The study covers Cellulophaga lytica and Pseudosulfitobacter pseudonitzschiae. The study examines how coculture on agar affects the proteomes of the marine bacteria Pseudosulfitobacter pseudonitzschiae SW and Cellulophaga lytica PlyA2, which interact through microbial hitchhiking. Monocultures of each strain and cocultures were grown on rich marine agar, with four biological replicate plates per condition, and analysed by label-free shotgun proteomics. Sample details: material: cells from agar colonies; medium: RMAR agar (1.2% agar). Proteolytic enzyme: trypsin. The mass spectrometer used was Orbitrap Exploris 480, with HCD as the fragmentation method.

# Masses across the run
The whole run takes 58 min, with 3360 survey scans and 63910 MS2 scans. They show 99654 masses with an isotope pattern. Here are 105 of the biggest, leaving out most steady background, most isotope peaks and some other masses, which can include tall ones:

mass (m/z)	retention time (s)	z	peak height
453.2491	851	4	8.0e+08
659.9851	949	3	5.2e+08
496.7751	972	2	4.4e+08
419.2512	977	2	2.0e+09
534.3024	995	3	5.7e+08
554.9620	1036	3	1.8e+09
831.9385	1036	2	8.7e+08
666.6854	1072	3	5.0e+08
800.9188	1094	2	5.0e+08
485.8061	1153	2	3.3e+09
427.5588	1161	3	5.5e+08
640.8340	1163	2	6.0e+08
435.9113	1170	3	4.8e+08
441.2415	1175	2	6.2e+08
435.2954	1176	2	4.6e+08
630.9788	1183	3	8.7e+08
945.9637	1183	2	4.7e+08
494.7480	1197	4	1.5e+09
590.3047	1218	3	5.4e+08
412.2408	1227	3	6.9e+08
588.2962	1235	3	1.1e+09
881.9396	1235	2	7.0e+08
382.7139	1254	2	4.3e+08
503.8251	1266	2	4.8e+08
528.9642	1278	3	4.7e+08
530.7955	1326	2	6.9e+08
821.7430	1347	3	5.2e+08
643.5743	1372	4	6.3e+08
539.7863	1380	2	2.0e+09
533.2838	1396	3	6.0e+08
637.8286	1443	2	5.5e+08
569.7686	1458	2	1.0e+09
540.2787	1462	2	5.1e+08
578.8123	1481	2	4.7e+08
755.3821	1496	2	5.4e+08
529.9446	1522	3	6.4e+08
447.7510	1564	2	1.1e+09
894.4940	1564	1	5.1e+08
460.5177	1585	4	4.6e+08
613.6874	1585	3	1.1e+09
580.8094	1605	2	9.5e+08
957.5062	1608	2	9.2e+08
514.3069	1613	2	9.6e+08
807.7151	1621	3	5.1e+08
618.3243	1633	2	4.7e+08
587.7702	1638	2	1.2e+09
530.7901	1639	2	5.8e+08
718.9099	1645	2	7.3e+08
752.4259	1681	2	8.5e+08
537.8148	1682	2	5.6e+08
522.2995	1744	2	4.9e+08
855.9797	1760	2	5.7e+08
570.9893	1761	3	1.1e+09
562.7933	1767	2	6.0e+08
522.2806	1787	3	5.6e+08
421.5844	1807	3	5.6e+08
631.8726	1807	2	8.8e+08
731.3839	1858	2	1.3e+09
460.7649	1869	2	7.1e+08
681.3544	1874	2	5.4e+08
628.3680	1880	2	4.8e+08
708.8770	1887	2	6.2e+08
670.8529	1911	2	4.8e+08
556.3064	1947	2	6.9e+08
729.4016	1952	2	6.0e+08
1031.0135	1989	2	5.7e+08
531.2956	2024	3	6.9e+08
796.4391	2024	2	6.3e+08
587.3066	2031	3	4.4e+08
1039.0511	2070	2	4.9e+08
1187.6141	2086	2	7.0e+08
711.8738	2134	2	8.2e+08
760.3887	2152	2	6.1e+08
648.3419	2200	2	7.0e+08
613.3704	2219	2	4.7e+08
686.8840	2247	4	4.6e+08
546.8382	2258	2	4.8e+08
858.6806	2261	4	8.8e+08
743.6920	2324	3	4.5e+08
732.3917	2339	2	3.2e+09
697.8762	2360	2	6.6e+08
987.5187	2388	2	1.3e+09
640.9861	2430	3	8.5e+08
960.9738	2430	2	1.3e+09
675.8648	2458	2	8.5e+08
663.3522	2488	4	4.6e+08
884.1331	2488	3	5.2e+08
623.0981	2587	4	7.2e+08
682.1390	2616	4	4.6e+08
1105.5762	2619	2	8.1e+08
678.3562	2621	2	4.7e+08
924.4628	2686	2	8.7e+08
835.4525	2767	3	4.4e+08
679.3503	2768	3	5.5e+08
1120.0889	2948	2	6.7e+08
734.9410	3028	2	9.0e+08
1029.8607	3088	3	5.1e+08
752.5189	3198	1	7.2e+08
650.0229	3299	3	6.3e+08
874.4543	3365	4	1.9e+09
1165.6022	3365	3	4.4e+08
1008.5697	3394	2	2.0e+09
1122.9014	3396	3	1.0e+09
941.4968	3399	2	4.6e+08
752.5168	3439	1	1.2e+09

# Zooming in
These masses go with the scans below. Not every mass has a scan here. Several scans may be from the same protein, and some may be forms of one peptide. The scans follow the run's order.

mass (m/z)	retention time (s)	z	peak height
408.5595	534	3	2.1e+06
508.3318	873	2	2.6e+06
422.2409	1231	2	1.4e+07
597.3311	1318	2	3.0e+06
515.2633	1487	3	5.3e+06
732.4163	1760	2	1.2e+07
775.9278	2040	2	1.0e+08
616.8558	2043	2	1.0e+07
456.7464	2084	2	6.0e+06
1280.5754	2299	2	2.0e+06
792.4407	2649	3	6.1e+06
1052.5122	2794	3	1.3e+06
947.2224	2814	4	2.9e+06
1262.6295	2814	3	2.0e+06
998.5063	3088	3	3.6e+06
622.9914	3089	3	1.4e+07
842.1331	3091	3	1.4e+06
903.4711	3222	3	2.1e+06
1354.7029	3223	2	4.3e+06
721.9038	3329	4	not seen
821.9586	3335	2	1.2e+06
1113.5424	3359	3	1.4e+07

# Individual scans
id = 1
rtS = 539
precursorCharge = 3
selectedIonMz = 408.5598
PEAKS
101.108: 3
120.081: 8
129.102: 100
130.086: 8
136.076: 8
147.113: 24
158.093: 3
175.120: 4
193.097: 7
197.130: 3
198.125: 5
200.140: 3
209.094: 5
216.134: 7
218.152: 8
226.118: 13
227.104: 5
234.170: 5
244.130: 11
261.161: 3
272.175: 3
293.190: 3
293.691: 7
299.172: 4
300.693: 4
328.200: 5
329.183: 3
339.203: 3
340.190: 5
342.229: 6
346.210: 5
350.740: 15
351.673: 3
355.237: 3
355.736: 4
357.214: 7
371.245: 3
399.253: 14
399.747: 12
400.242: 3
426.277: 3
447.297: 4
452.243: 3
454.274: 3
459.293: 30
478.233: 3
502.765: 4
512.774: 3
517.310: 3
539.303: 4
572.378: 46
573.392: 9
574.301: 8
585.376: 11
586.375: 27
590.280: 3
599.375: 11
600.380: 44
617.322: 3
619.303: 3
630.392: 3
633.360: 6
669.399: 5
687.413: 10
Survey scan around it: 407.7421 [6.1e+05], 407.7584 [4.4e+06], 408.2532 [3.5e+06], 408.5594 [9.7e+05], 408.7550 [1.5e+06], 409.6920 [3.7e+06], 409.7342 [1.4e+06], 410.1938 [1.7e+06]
Annotated peaks: no assignments
Top hit: no confident match

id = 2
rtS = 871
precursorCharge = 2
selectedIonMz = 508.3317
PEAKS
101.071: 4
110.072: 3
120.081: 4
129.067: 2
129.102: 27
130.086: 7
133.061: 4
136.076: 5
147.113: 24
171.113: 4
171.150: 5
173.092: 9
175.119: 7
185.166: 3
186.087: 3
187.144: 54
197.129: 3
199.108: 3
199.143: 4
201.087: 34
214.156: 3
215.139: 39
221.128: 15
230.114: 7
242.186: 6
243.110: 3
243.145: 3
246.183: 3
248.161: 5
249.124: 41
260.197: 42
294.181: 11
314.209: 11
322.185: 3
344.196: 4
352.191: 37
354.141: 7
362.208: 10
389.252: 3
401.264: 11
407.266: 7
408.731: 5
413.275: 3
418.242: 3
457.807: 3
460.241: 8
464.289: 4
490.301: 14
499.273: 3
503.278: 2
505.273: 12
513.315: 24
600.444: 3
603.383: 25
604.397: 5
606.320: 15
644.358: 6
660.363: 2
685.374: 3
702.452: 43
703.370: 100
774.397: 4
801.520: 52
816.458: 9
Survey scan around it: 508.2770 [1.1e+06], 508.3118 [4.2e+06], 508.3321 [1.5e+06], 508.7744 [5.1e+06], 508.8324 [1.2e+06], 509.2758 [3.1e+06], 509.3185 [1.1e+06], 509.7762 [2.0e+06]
Annotated peaks: y1 +K 147.113, y3 +NK 389.252, y4 +T 490.301, y5 +I 603.383, y6 +V 702.452, y7 +V 801.520, y7^2 401.264, y8^2 +L 457.807, b2 +TL 215.139, b3 +V 314.209, b4 +V 413.275, y1-H2O 129.102, y1-NH3 130.086, b2-H2O 197.129, a2 187.144, internal TNK 344.196
Top hit: TLVVITNKK
Estimated probability: 99%
From: tRNA modification GTPase MnmE (mnmE, F0REK8)
Probable second peptide in the scan: AEIPTSGSVR, charge 2, m/z 508.77; its peaks: y1 175.119, b2 201.087, y4 418.242, y5 505.273, y6 606.320, y7 703.370, y8 816.458

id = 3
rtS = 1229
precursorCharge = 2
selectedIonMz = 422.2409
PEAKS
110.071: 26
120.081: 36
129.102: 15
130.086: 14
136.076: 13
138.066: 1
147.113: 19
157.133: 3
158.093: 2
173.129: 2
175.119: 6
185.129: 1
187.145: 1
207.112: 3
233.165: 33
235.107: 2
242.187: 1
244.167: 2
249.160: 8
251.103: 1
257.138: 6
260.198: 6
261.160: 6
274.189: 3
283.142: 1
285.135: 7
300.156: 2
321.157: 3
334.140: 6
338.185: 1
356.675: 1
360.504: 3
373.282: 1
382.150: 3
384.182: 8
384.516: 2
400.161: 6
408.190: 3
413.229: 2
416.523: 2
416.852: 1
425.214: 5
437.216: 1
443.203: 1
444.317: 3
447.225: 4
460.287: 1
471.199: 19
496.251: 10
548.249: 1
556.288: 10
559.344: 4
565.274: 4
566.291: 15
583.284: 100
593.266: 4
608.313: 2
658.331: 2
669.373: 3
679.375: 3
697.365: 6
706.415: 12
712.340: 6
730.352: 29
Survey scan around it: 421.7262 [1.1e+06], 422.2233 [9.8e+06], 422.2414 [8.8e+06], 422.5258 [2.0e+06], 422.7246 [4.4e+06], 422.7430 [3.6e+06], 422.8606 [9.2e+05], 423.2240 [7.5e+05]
Annotated peaks: y1 +K 147.113, y2 +L 260.198, y3 +L 373.282, y4 +A 444.317, y5 +D 559.344, y6 +F 706.415, b2 +HF 285.135, b3 +D 400.161, b4 +A 471.199, b6 +LL 697.365, y1-H2O 129.102, y1-NH3 130.086, y2-H2O 242.187, b3-H2O 382.150, a2 257.138, a4 443.203, a6 669.373, p-H2O^2 413.229, internal DAL 300.156, internal FDA 334.140, internal FDAL 447.225, imm. H 110.071, imm. F 120.081
Top hit: HFDALLK
Estimated probability: 99%
From: tRNA modification GTPase MnmE (mnmE, F0REK8)

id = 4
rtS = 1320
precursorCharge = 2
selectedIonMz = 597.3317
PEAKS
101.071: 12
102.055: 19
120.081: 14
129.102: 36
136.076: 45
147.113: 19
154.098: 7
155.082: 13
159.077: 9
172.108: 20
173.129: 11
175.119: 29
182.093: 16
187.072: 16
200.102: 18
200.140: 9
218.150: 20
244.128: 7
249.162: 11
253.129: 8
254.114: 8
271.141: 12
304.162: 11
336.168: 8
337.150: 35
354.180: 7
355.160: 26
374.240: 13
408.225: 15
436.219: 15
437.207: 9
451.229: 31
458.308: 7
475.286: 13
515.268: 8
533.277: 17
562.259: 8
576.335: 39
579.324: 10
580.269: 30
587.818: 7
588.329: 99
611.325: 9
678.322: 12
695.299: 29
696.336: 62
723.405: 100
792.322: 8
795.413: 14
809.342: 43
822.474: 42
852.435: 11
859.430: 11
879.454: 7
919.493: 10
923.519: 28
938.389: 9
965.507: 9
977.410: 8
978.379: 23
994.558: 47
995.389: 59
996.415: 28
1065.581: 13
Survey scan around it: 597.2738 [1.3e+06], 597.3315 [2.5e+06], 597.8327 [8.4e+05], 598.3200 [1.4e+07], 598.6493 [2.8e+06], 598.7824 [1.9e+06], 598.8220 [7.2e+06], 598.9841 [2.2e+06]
Annotated peaks: y1 +K 147.113, y2 +A 218.150, y4 +GV 374.240, y5 +T 475.286, y6 +T 576.335, y7 +F 723.405, y8 +V 822.474, y9 +T 923.519, y10 +A 994.558, y11 +A 1065.581, b2 +QA 200.102, b3 +A 271.141, y1-H2O 129.102, y2-H2O 200.140, b2-H2O 182.093, b3-H2O 253.129, b3-NH3 254.114, b4-H2O 354.180, b4-NH3 355.160, b9-H2O 859.430, a1 101.071, a2 172.108, p-H2O^2 588.329, internal TG 159.077, internal AAT 244.128, imm. F 120.081
Top hit: QAATVFTTGVAK
Estimated probability: 99%
From: XshC-Cox1-family protein (Celly_2806, F0RB46)
Probable second peptide in the scan: KMVSSYVGENDEFER, charge 3, m/z 597.28; its peaks: y1 175.119, y2 304.162, y3 451.229, b5 533.277, y4 580.269, y5 695.299, b6 696.336, y6 809.342, y7 938.389

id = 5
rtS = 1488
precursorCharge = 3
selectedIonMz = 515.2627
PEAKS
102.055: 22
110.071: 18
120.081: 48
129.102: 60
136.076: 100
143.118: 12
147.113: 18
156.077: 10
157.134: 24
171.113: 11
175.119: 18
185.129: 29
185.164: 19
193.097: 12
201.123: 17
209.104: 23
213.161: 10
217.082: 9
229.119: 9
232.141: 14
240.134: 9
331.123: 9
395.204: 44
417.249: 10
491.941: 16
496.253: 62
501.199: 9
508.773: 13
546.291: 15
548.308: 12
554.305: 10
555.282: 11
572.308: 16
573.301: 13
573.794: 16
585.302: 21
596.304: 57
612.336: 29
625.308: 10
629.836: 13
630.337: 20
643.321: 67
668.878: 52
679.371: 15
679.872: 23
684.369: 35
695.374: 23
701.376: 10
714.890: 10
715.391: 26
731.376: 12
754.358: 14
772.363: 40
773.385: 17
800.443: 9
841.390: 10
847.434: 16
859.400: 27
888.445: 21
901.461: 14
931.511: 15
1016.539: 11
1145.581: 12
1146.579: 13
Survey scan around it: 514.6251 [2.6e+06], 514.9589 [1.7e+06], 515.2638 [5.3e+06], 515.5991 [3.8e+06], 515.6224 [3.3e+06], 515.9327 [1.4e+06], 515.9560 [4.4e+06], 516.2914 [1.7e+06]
Annotated peaks: y1 +R 175.119, y2 +G 232.141, y3 +Y 395.204, y4 +T 496.253, y5 +F 643.321, y6 +E 772.363, y7 +S 859.400, b5 572.308, b8 +LSE 901.461, y5-H2O 625.308, y6-H2O 754.358, y7-H2O 841.390, b5-NH3 555.282, internal SEN 331.123, imm. E 102.055, imm. F 120.081, imm. Y 136.076
Top hit: LKSENLSEFTYGR
Estimated probability: 99%
From: Glucan endo-1,3-beta-D-glucosidase (Celly_3250, F0RF51)
Probable second peptide in the scan: KNNIDVYVGTGSFK, charge 3, m/z 514.60; its peaks: y1 147.113, b5 585.302, y6 596.304, b6 684.369, y7 695.374, b7 847.434

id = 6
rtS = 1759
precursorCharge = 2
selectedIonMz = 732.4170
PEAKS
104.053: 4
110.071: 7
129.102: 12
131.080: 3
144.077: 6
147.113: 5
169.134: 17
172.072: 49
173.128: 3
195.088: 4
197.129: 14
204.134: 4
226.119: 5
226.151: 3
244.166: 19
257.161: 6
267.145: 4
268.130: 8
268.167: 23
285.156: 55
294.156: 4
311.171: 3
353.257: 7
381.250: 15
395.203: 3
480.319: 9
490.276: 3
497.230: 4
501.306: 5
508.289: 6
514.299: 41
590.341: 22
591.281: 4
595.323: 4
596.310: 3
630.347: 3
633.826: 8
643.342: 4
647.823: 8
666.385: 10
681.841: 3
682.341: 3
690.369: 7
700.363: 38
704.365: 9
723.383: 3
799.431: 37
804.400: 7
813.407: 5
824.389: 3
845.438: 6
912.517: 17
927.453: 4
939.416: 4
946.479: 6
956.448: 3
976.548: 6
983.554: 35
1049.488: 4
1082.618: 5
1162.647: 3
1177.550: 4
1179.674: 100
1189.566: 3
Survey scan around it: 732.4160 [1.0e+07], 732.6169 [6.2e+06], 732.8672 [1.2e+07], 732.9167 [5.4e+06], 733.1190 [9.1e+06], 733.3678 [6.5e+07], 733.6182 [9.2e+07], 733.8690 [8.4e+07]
Annotated peaks: y1 +K 147.113, y2 +G 204.134, y5 +PNV 514.299, y6 +E 643.342, y7 +G 700.363, y8 +V 799.431, y9 +I 912.517, y10 +A 983.554, y11 +V 1082.618, y12 +P 1179.674, y12^2 590.341, b2 +NG 172.072, b3 +I 285.156, y1-H2O 129.102, y12-NH3 1162.647, y14-H2O^2 666.385, b3-H2O 267.145, b3-NH3 268.130, a2 144.077, a3 257.161, internal PV-CO 169.134, internal PV 197.129, internal GIP 268.167, internal PNV 311.171, internal IPVA 381.250, internal PVAIV 480.319
Top hit: NGIPVAIVGEPNVGK
Estimated probability: 99%
From: tRNA modification GTPase MnmE (mnmE, F0REK8)

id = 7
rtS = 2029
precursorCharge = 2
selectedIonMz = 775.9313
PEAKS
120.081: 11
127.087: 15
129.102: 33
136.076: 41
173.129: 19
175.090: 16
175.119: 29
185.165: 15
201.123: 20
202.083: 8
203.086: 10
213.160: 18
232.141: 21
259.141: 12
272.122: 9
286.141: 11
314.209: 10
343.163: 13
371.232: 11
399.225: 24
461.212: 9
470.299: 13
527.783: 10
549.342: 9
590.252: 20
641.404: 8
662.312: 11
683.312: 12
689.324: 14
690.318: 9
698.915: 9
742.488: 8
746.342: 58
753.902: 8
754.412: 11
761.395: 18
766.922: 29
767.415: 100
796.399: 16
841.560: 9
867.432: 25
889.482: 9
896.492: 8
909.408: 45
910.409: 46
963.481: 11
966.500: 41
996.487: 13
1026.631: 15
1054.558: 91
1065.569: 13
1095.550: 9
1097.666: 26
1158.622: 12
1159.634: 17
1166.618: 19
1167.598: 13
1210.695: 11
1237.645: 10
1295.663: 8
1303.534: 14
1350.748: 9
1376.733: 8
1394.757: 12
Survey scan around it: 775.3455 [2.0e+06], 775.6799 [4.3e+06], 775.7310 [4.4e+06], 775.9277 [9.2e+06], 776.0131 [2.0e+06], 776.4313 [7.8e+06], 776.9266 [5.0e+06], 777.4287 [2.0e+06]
Annotated peaks: y1 +R 175.119, y6 683.312, y7 +L 796.399, y8 +A 867.432, y9 +V 966.500, y10 +V 1065.569, y11 +T 1166.618, y12 +A 1237.645, y13 +L 1350.748, b2 +TV 201.123, b3 +L 314.209, b14 1376.733, a2 173.129, p-H2O^2 766.922, p-NH3^2 767.415, internal ATVV 371.232, imm. Y 136.076
Top hit: TVLATVVALNGSSYR
Estimated probability: 99%
From: XshC-Cox1-family protein (Celly_2806, F0RB46)
Probable second peptide in the scan: AMSAYDKDFSDAIYGVENDGR, charge 3, m/z 775.34; its peaks: b2 203.086, y2 232.141, y4 461.212, y5 590.252, y6 689.324, y7 746.342, y8 909.408

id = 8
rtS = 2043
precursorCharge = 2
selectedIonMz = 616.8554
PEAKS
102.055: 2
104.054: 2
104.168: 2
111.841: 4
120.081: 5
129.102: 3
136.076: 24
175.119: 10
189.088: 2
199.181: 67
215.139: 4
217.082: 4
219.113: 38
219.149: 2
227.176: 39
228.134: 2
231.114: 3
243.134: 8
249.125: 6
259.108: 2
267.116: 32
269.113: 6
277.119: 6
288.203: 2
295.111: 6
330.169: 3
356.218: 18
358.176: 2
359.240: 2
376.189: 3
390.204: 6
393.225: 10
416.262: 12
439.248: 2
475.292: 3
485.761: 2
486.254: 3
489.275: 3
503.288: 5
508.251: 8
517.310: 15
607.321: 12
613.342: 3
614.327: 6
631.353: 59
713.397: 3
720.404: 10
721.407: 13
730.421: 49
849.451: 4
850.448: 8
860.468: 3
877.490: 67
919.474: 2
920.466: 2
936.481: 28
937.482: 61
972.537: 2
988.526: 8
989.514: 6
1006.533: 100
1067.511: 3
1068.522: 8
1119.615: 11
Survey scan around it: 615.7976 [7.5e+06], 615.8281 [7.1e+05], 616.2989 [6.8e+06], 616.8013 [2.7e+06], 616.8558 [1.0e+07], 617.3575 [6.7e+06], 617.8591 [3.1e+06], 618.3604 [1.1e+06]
Annotated peaks: y1 +R 175.119, y2 +L 288.203, y3 +A 359.240, y4 +G 416.262, y5 +T 517.310, y6 +N 631.353, y7 +V 730.421, y8 +F 877.490, y8^2 439.248, y9 +E 1006.533, y10 +L 1119.615, b2 +LL 227.176, b3 +E 356.218, b4 +F 503.288, y6-H2O 613.342, y6-NH3 614.327, y7-NH3 713.397, y8-NH3 860.468, y9-H2O 988.526, y9-NH3 989.514, a2 199.181, a4 475.292, internal LE-CO 215.139, internal LE 243.134, internal EF-CO 249.125, internal EF-H2O 259.108, internal EF 277.119, internal EFV-H2O 358.176, internal EFV 376.189, internal LEF 390.204, imm. E 102.055, imm. F 120.081
Top hit: LLEFVNTGALR
Estimated probability: 99%
From: tRNA modification GTPase MnmE (mnmE, F0REK8)
Probable second peptide in the scan: YMSELVDFAR, charge 2, m/z 615.80; its peaks: b2 295.111, y3 393.225, y4 508.251, y5 607.321, y6 720.404, y7 849.451, y8 936.481

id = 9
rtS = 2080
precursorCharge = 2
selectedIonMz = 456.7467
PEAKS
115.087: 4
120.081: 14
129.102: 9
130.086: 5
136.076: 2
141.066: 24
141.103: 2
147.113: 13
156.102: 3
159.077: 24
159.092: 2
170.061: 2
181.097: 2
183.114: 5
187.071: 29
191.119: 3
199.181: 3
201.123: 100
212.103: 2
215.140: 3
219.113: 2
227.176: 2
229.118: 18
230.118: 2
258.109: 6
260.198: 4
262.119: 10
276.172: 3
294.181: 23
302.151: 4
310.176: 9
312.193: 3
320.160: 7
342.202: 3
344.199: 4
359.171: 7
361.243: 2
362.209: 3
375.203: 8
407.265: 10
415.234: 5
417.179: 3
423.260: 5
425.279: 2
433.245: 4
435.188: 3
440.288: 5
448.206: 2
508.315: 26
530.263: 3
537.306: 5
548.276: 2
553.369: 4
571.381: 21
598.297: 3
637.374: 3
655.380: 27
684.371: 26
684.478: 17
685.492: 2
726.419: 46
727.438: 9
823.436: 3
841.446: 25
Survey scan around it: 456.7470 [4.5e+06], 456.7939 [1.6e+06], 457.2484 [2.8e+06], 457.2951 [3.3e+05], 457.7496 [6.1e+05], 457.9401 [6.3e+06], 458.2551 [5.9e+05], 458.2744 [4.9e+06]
Annotated peaks: y1 +K 147.113, y2 +F 294.181, y3 +L 407.265, y4 +T 508.315, y5 +F 655.380, y6 +A 726.419, y7 +D 841.446, b2 +AD 187.071, b3 +A 258.109, y1-H2O 129.102, y1-NH3 130.086, y2-H2O 276.172, y5-H2O 637.374, y7-H2O 823.436, a2 159.077, internal AF-CO 191.119, internal TL 215.140, internal AF 219.113, internal AFT-H2O 302.151, internal AFT 320.160, internal FTL-H2O 344.199, internal FTL 362.209, internal AFTL 433.245, internal DAFT 435.188, imm. F 120.081
Top hit: ADAFTLFK
Estimated probability: 99%
From: NAD-dependent epimerase/dehydratase (Celly_0958, F0RDP1)

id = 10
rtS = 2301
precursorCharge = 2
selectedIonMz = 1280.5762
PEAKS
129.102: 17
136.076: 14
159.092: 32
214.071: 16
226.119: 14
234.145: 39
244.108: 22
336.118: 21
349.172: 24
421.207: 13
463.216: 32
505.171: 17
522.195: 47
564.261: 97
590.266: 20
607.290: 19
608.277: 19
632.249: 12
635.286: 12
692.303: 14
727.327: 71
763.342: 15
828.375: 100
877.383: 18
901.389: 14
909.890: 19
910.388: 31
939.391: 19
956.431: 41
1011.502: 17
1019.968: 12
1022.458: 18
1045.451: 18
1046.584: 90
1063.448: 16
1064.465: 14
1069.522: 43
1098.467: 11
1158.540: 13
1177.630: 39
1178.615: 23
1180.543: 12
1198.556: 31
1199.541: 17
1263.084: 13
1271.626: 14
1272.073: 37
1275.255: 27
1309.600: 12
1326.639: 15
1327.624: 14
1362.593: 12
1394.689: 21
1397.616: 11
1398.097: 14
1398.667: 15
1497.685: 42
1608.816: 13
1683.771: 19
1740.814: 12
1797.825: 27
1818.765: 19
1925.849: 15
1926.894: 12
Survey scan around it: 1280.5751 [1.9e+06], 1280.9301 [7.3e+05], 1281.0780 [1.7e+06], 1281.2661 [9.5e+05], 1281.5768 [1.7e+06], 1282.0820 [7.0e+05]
Annotated peaks: y2 +SK 234.145, y3 +D 349.172, y4 +N 463.216, y5 +T 564.261, y6 +Y 727.327, y7 +T 828.375, y8 +Q 956.431, y9 +L 1069.522, y10 +E 1198.556, y11 +Q 1326.639, y13 +GN 1497.685, y14 +W 1683.771, y15 +G 1740.814, y16 +G 1797.825, y18 +GA 1925.849, y19^2 +L 1019.968, b2 +WG 244.108, b4 +YD 522.195, b5 +L 635.286, b6 +G 692.303, b7 +A 763.342, b9 +GG 877.383, b10 +W 1063.448, b13 +GNQ 1362.593, y1-H2O 129.102, y8-NH3 939.391, y10-H2O 1180.543, y11-NH3 1309.600, b10-H2O 1045.451, a5 607.290, p-NH3^2 1272.073, internal GYD 336.118, imm. Y 136.076, imm. W 159.092
Top hit: WGYDLGAGGWGNQELQTYTNDSK
Estimated probability: 98%
From: Glucan endo-1,3-beta-D-glucosidase (Celly_3250, F0RF51)

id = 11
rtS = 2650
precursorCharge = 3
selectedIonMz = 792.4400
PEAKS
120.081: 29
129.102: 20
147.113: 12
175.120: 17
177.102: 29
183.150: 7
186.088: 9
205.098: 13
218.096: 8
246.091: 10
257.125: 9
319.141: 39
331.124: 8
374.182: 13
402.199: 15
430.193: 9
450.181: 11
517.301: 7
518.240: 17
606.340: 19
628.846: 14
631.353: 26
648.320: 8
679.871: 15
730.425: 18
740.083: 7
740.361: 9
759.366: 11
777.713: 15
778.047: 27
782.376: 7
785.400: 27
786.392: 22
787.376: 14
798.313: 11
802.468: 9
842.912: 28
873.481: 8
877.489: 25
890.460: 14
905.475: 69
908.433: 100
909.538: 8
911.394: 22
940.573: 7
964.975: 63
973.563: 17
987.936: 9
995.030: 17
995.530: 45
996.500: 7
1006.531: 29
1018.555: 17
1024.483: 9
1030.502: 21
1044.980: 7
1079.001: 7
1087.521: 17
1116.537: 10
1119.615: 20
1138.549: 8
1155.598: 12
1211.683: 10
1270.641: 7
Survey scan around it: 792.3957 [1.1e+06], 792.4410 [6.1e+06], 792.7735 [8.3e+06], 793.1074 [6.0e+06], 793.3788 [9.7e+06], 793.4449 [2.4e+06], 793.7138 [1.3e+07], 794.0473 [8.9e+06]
Compared with scan 8, this peptide measures about 1142.60 Da heavier. Recurring here: that scan's y1, y6, y7, y8, y9 and y10.
Annotated peaks: y1 +R 175.120, y6 631.353, y7 +V 730.425, y8 +F 877.489, y9 +E 1006.531, y10 +L 1119.615, y17^2 973.563, b4 331.124, b5 +V 430.193, b12^2 628.846, a5 402.199, imm. F 120.081
Top hit: TGDGVETLKNKLLEFVNTGALR
Estimated probability: 90%
From: tRNA modification GTPase MnmE (mnmE, F0REK8)
Probable second peptide in the scan: GFNMIMDGELDHLPESAFNLK, charge 3, m/z 793.38; its peaks: y1 147.113, b2 205.098, b3 319.141, b4 450.181, y8 905.475, y9 1018.555, y11 1270.641

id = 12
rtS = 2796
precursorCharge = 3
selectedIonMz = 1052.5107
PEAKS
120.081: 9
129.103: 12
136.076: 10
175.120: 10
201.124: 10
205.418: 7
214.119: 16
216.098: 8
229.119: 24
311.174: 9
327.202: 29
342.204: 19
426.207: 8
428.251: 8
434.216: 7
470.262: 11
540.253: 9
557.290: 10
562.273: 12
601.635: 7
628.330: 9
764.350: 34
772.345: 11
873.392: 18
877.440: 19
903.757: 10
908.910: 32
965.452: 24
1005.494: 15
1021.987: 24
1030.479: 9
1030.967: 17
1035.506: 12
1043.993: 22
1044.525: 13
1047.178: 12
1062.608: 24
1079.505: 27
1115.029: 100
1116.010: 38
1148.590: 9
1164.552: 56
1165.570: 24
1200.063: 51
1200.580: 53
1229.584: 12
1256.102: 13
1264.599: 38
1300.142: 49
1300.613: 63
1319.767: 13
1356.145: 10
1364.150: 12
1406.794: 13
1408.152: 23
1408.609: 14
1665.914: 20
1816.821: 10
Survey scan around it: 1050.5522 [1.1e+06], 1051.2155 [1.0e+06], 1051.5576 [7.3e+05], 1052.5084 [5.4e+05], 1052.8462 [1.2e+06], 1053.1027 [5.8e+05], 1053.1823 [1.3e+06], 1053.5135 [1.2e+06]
Annotated peaks: y1 +R 175.120, y3 +QM 434.216, y4 +Q 562.273, y6 +AM 764.350, y7 +I 877.440, y8 +Q 1005.494, y10 +SH 1229.584, y11 +A 1300.613, y13^2 +NE 772.345, y15^2 +SD 873.392, y16 +A 1816.821, y16^2 908.910, y17^2 +I 965.452, y18^2 +L 1021.987, y19^2 +D 1079.505, y20^2 +A 1115.029, y21^2 +V 1164.552, y22^2 +A 1200.063, y23^2 +E 1264.599, y25^2 +QA 1364.150, b2 +LD 229.119, b3 +L 342.204, b5 +SQ 557.290, b6 +A 628.330, y23-NH3^2 1256.102, a2 201.124, internal SQ 216.098
Top hit: LDLSQAEAVADLIASDNEASHQIAMQQMR
Estimated probability: 99%
From: tRNA modification GTPase MnmE (mnmE, F0REK8)

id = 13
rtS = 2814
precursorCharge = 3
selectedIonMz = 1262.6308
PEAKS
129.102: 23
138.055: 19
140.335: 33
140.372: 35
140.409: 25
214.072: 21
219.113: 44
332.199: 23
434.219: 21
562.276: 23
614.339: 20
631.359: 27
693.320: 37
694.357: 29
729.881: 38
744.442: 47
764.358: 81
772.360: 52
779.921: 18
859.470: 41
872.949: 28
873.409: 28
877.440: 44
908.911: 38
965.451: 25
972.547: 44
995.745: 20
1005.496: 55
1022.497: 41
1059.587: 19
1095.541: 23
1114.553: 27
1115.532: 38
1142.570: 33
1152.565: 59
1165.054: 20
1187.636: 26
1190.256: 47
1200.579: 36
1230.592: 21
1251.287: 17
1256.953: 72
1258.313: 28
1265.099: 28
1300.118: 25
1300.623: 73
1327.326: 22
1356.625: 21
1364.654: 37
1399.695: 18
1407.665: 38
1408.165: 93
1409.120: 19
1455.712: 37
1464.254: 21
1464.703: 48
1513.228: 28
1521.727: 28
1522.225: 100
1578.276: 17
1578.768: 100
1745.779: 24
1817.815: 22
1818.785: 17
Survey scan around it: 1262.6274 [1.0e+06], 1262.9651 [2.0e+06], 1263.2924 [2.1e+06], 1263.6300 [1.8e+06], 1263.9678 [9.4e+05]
Relative to scan 12, this peptide measures about 630.36 Da heavier. Recurring here: that scan's y4, y6, y7, y8, y11, y13^2, y16^2 and y17^2. Shifted by that mass: that scan's b2 to 859.470 (b8 here), b3 to 972.547 (b9 here), b5 to 1187.636 (b11 here).
Annotated peaks: y3 +QMR 434.219, y4 +Q 562.276, y5 +M 693.320, y6 +A 764.358, y7 +I 877.440, y8 +Q 1005.496, y9 +H 1142.570, y11 +AS 1300.623, y13^2 +NE 772.360, y15 +SD 1745.779, y16^2 +A 908.911, y17^2 +I 965.451, y24^2 1300.118, y26^2 +SQ 1407.665, y28^2 +DL 1521.727, y29^2 +L 1578.276, b2 +AF 219.113, b3 +L 332.199, b6 +NGK 631.359, b7 +L 744.442, b8 +D 859.470, b9 +L 972.547, b10 +S 1059.587, b11 +Q 1187.636, b13^2 +AE 694.357, b14^2 +A 729.881, y27-NH3^2 1455.712, y28-NH3^2 1513.228, b6-NH3 614.339, p-NH3^3 1256.953, y26^2 isotope 1408.165
Top hit: AFLNGKLDLSQAEAVADLIASDNEASHQIAMQQMR
Estimated probability: 99%
From: tRNA modification GTPase MnmE (mnmE, F0REK8)

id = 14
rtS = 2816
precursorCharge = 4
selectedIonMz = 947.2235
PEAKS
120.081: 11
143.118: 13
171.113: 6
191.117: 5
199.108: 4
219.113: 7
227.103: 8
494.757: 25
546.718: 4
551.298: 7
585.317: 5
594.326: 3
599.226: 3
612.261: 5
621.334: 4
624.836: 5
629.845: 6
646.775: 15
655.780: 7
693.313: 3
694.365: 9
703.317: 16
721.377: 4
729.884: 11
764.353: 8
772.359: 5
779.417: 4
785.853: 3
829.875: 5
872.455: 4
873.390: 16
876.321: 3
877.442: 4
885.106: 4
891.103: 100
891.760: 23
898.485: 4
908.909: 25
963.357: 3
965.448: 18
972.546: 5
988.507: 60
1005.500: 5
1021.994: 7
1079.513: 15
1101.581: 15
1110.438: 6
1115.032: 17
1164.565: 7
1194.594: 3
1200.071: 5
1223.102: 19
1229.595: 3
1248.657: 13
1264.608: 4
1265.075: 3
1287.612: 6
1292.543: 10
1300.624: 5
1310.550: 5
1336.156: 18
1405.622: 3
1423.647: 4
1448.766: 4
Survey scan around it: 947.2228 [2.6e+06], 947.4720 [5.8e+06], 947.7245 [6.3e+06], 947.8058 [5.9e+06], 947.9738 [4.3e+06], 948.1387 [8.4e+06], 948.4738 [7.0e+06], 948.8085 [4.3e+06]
Same neutral mass as scan 13, in a different charge state and at about the same time. Recurring here: scan 13's y5, y6, y7, y8, y11, y13^2, y16^2 and y17^2.
Annotated peaks: y5 693.313, y6 +A 764.353, y7 +I 877.442, y8 +Q 1005.500, y10 +SH 1229.595, y11 +A 1300.624, y13^2 +NE 772.359, y14^2 +D 829.875, y15^2 +S 873.390, y16^2 +A 908.909, y17^2 +I 965.448, y18^2 +L 1021.994, y19^2 +D 1079.513, y20^2 +A 1115.032, y21^2 +V 1164.565, y22^2 +A 1200.071, y23^2 +E 1264.608, b2 +AF 219.113, b9 972.546, b11^2 +SQ 594.326, b12^2 +A 629.845, b13^2 +E 694.365, b14^2 +A 729.884, b15^2 +V 779.417, b17^2 +AD 872.455, b11-H2O^2 585.317, b12-NH3^2 621.334, b14-NH3^2 721.377, a2 191.117, imm. F 120.081
Top hit: AFLNGKLDLSQAEAVADLIASDNEASHQIAMQQMR
Estimated probability: 99%
From: tRNA modification GTPase MnmE (mnmE, F0REK8)

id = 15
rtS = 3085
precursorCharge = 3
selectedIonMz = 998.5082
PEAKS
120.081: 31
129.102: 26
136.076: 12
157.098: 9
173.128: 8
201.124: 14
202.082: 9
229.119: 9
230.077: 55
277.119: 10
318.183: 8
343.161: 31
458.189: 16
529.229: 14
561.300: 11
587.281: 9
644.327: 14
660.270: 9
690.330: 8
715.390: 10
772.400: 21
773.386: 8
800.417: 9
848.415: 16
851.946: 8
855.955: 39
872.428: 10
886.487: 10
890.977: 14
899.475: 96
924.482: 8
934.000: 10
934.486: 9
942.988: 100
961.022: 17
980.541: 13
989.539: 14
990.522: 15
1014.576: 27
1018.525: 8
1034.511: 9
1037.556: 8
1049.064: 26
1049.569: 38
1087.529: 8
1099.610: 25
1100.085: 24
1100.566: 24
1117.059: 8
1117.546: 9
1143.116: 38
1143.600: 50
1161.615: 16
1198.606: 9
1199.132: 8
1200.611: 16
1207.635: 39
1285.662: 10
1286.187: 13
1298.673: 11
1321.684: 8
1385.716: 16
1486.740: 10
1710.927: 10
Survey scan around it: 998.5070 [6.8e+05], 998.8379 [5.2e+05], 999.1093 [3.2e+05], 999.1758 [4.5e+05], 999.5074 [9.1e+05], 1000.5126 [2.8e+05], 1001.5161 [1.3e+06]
Annotated peaks: y8 1014.576, y9 +E 1143.600, y14 1710.927, y14^2 855.955, y16^2 +PI 961.022, y17^2 +D 1018.525, y18^2 +Y 1100.085, y20^2 +SN 1200.611, b3 +GLF 318.183, imm. F 120.081, imm. Y 136.076
Top hit: GLFEFSNYDPIPIEEVEPWTDIVKR
Estimated probability: 90%
From: Glutamate synthase [NADPH] large chain (Celly_2035, F0RDU6)

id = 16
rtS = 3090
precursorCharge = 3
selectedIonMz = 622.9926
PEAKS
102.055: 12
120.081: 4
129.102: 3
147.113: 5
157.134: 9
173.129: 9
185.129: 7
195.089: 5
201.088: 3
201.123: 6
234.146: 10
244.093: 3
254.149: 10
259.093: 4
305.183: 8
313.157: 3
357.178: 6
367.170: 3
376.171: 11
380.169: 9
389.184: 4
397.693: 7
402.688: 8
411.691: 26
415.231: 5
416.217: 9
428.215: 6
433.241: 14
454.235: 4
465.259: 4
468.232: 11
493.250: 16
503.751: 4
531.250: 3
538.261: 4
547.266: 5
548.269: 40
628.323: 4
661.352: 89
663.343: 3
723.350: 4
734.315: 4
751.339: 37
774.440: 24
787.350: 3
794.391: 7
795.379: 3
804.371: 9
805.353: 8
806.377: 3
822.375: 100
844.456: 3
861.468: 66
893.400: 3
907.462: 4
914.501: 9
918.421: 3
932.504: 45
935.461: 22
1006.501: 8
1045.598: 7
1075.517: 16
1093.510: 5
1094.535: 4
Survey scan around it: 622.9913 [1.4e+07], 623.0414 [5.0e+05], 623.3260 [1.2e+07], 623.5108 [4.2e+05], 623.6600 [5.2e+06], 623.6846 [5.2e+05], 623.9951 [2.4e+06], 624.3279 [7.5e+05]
Annotated peaks: y1 +K 147.113, y2 +S 234.146, y3 +A 305.183, y4 +Q 433.241, y5 +D 548.269, y6 +L 661.352, y7 +I 774.440, y8 +S 861.468, y9 +A 932.504, y10 +L 1045.598, b2 +GH 195.089, b4 +NA 380.169, b5 +L 493.250, b7 +EE 751.339, b7^2 376.171, b8 +A 822.375, b8^2 411.691, b9 +L 935.461, b9^2 468.232, b10 +A 1006.501, b10^2 503.751, b11^2 +S 547.266, y1-H2O 129.102, y4-H2O 415.231, y4-NH3 416.217, y9-H2O 914.501, b7-NH3 734.315, b7-H2O^2 367.170, b8-H2O 804.371, b8-NH3 805.353, b8-H2O^2 402.688, b9-NH3 918.421, b11-H2O 1075.517, b11-H2O^2 538.261, a5 465.259, a9 907.462, internal AL-CO 157.134, internal SI-CO 173.129, internal AL 185.129, internal EA 201.088, internal SI 201.123, internal DQ 244.093, internal EE 259.093, internal LDQ 357.178, internal NALE 428.215, imm. E 102.055
Top hit: GHNALEEALASILDQASK
Estimated probability: 99%
From: Glutamate synthase [NADPH] large chain (Celly_2035, F0RDU6)

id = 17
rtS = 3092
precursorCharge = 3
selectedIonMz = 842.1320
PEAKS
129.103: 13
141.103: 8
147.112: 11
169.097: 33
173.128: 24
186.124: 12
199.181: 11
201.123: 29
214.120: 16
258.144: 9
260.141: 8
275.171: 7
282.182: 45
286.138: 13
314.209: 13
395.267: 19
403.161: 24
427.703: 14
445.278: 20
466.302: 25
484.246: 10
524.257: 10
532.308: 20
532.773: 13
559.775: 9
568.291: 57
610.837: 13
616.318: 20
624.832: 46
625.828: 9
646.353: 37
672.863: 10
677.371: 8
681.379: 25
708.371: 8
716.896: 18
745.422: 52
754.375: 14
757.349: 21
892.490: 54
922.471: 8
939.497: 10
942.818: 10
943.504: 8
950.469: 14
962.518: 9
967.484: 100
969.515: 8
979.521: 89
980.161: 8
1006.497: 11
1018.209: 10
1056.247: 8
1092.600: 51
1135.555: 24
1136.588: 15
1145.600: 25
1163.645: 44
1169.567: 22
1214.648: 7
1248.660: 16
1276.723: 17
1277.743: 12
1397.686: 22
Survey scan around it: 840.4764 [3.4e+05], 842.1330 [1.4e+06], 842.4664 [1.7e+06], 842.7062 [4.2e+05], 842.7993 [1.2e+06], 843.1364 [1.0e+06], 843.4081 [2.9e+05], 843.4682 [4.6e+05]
Annotated peaks: y1 +K 147.112, y2 +Q 275.171, y4 +GL 445.278, y5 +S 532.308, y6 +N 646.353, y7 +V 745.422, y8 +F 892.490, y9 +S 979.521, y10 +L 1092.600, y11 +A 1163.645, y12 +L 1276.723, b2 +NV 214.120, b7 757.349, b8^2 +P 427.703, b9 +I 967.484, b9^2 484.246, b10^2 +P 532.773, b11^2 +A 568.291, b12 +L 1248.660, b12^2 624.832, b13^2 +L 681.379, b14^2 +A 716.896, y1-H2O 129.103, y2-NH3 258.144, b9-NH3 950.469, b10-NH3^2 524.257, b11-NH3^2 559.775, b12-NH3^2 616.318, b13-NH3^2 672.863, b14-NH3^2 708.371, a2 186.124, internal AP-CO 141.103, internal AP 169.097, internal LS-CO 173.128, internal LS 201.123, internal API 282.182, internal IPAL 395.267, internal PALLA 466.302
Top hit: NVDKDNAPIPALLALSFVNSGLQK
Estimated probability: 99%
From: Glutamate synthase [NADPH] large chain (Celly_2035, F0RDU6)
Probable second peptide in the scan: TWDIYDDVIGAFGGR, charge 2, m/z 842.90; its peaks: b3 403.161, y7 677.371, y10 1006.497, y11 1169.567

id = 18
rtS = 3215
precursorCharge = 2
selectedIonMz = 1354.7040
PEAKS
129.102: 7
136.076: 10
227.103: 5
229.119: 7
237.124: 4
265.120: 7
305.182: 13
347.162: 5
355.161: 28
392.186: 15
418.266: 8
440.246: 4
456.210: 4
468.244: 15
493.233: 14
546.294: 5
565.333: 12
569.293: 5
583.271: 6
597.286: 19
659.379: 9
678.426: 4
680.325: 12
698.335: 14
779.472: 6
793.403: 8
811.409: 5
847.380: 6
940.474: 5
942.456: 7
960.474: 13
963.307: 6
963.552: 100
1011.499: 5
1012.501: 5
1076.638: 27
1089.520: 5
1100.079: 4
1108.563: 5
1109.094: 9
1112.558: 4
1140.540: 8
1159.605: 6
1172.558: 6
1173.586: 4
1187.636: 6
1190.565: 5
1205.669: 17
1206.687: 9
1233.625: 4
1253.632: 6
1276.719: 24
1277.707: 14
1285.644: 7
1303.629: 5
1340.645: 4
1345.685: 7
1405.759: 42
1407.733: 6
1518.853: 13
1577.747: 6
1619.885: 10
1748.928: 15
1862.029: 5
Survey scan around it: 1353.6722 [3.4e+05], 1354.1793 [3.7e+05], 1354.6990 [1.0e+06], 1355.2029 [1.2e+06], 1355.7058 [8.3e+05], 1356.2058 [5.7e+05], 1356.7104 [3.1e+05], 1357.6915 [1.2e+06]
Annotated peaks: y3 +SAK 305.182, y4 +I 418.266, y5 +F 565.333, y6 +L 678.426, y7 +T 779.472, y9 +PS 963.552, y10 +I 1076.638, y11 +E 1205.669, y12 +A 1276.719, y13 +E 1405.759, y14 +I 1518.853, y15 +T 1619.885, y16 +E 1748.928, y17 +I 1862.029, b2 +DL 229.119, b3 +Y 392.186, b4 +T 493.233, b7 +PEQ 847.380, b8 +I 960.474, b9 +E 1089.520, b10 +T 1190.565, b11 +I 1303.629, y1-H2O 129.102, y20-NH3^2 1100.079, b8-H2O 942.456, b10-H2O 1172.558, b11-H2O 1285.644, p-H2O^2 1345.685, internal PE 227.103, internal YT-CO 237.124, internal YT 265.120, internal PEQ 355.161, internal TPEQ 456.210, internal PEQI 468.244, internal PSTLF 546.294, internal PEQIE 597.286, internal PSTLFI 659.379, internal PEQIET 698.335, imm. Y 136.076
Top hit: DLYTPEQIETIEAEIPSTLFISAK
Estimated probability: 99%
From: tRNA modification GTPase MnmE (mnmE, F0REK8)

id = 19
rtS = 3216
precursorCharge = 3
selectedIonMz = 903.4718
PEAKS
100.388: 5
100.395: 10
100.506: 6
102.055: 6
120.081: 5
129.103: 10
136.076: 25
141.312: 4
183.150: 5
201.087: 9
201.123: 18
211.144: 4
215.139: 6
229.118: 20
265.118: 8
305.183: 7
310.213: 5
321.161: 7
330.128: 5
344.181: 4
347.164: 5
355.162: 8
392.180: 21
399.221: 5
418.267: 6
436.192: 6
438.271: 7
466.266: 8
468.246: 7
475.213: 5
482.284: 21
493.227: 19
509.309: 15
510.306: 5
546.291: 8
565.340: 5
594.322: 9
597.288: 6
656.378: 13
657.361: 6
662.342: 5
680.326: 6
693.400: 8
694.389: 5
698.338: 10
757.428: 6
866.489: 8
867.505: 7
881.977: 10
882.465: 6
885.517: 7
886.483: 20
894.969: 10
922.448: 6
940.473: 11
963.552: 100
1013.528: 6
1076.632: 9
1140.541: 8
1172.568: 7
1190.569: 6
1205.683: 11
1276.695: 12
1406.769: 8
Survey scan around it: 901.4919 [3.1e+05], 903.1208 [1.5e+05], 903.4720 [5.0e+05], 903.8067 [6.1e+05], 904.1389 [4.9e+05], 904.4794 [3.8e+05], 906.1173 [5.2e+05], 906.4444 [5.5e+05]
The same neutral mass as scan 18, at another charge and at about the same time. The peaks in common include scan 18's b10, y3, y4, y5, y9, y10, y11 and y12.
Annotated peaks: y3 +SAK 305.183, y4 +I 418.267, y5 +F 565.340, y8 +STL 866.489, y9 +P 963.552, y9^2 482.284, y10 +I 1076.632, y11 +E 1205.683, y12 +A 1276.695, b2 +DL 229.118, b3 +Y 392.180, b4 +T 493.227, b10 1190.569, y1-H2O 129.103, y13-H2O^2 694.389, b4-H2O 475.213, b10-H2O 1172.568, a2 201.123, internal IP-CO 183.150, internal EA 201.087, internal IP 211.144, internal TI 215.139, internal YT 265.118, internal EAE 330.128, internal IET 344.181, internal PEQ 355.162, internal PEQI 468.246, internal PSTLF 546.291, internal PEQIE 597.288, internal PEQIET 698.338, imm. E 102.055, imm. F 120.081, imm. Y 136.076
Top hit: DLYTPEQIETIEAEIPSTLFISAK
Estimated probability: 99%
From: tRNA modification GTPase MnmE (mnmE, F0REK8)

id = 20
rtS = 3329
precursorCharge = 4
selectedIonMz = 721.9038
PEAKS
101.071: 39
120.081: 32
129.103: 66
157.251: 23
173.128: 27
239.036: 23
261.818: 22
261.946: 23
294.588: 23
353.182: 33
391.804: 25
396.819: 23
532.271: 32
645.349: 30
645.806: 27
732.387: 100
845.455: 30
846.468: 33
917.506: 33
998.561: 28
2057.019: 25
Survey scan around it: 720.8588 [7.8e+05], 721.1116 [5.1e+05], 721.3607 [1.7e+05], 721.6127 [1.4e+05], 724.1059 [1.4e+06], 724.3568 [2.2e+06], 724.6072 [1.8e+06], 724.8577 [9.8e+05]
Annotated peaks: no assignments
Top hit: no confident match

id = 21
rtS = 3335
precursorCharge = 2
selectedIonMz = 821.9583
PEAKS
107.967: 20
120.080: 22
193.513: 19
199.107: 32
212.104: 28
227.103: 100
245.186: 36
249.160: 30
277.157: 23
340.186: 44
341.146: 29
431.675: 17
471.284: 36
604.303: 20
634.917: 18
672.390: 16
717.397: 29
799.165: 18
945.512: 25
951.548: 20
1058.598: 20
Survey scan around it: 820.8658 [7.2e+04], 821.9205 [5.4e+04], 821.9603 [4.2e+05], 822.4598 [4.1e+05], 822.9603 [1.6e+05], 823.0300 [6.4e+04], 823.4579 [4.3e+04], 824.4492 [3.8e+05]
Annotated peaks: no assignments
Top hit: not identified

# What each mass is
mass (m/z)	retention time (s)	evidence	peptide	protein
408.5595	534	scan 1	unknown	-
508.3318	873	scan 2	TLVVITNKK	mnmE
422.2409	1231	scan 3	HFDALLK	mnmE
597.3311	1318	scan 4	QAATVFTTGVAK	XshC-Cox1-family protein (F0RB46)
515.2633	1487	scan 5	LKSENLSEFTYGR	Glucan endo-1,3-beta-D-glucosidase (F0RF51)
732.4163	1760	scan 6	NGIPVAIVGEPNVGK	mnmE
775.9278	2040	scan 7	TVLATVVALNGSSYR	XshC-Cox1-family protein (F0RB46)
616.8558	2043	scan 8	LLEFVNTGALR	mnmE
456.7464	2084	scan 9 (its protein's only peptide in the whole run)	ADAFTLFK	NAD-dependent epimerase/dehydratase (F0RDP1) (rests on one peptide)
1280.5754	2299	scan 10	WGYDLGAGGWGNQELQTYTNDSK	Glucan endo-1,3-beta-D-glucosidase (F0RF51)
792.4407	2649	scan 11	TGDGVETLKNKLLEFVNTGALR	mnmE
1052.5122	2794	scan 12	LDLSQAEAVADLIASDNEASHQIAMQQMR	mnmE
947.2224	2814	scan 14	AFLNGKLDLSQAEAVADLIASDNEASHQIAMQQMR	mnmE
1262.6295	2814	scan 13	AFLNGKLDLSQAEAVADLIASDNEASHQIAMQQMR	mnmE
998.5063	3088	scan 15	GLFEFSNYDPIPIEEVEPWTDIVKR	Glutamate synthase [NADPH] large chain (F0RDU6)
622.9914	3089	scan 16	GHNALEEALASILDQASK	Glutamate synthase [NADPH] large chain (F0RDU6)
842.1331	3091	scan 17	NVDKDNAPIPALLALSFVNSGLQK	Glutamate synthase [NADPH] large chain (F0RDU6)
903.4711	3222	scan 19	DLYTPEQIETIEAEIPSTLFISAK	mnmE
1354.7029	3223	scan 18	DLYTPEQIETIEAEIPSTLFISAK	mnmE
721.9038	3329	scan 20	unknown	-
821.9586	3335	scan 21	unknown	-
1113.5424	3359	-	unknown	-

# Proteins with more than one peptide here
- Scans 2, 3, 6, 8, 11, 12, 13, 14, 18 and 19: 8 peptides of tRNA modification GTPase MnmE (mnmE, F0REK8). These scans cover residues 136-170, 236-250, 351-405 and 416-422 of its 478 residues.
- Scans 4 and 7: 2 peptides of XshC-Cox1-family protein (Celly_2806, F0RB46). These scans cover residues 22-36 and 66-77 of its 336 residues.
- Scans 5 and 10: 2 peptides of Glucan endo-1,3-beta-D-glucosidase (Celly_3250, F0RF51). These scans cover residues 344-366 and 391-403 of its 549 residues.
- Scans 15, 16 and 17: 3 peptides of Glutamate synthase [NADPH] large chain (Celly_2035, F0RDU6). These scans cover residues 596-613, 628-651 and 851-875 of its 1503 residues.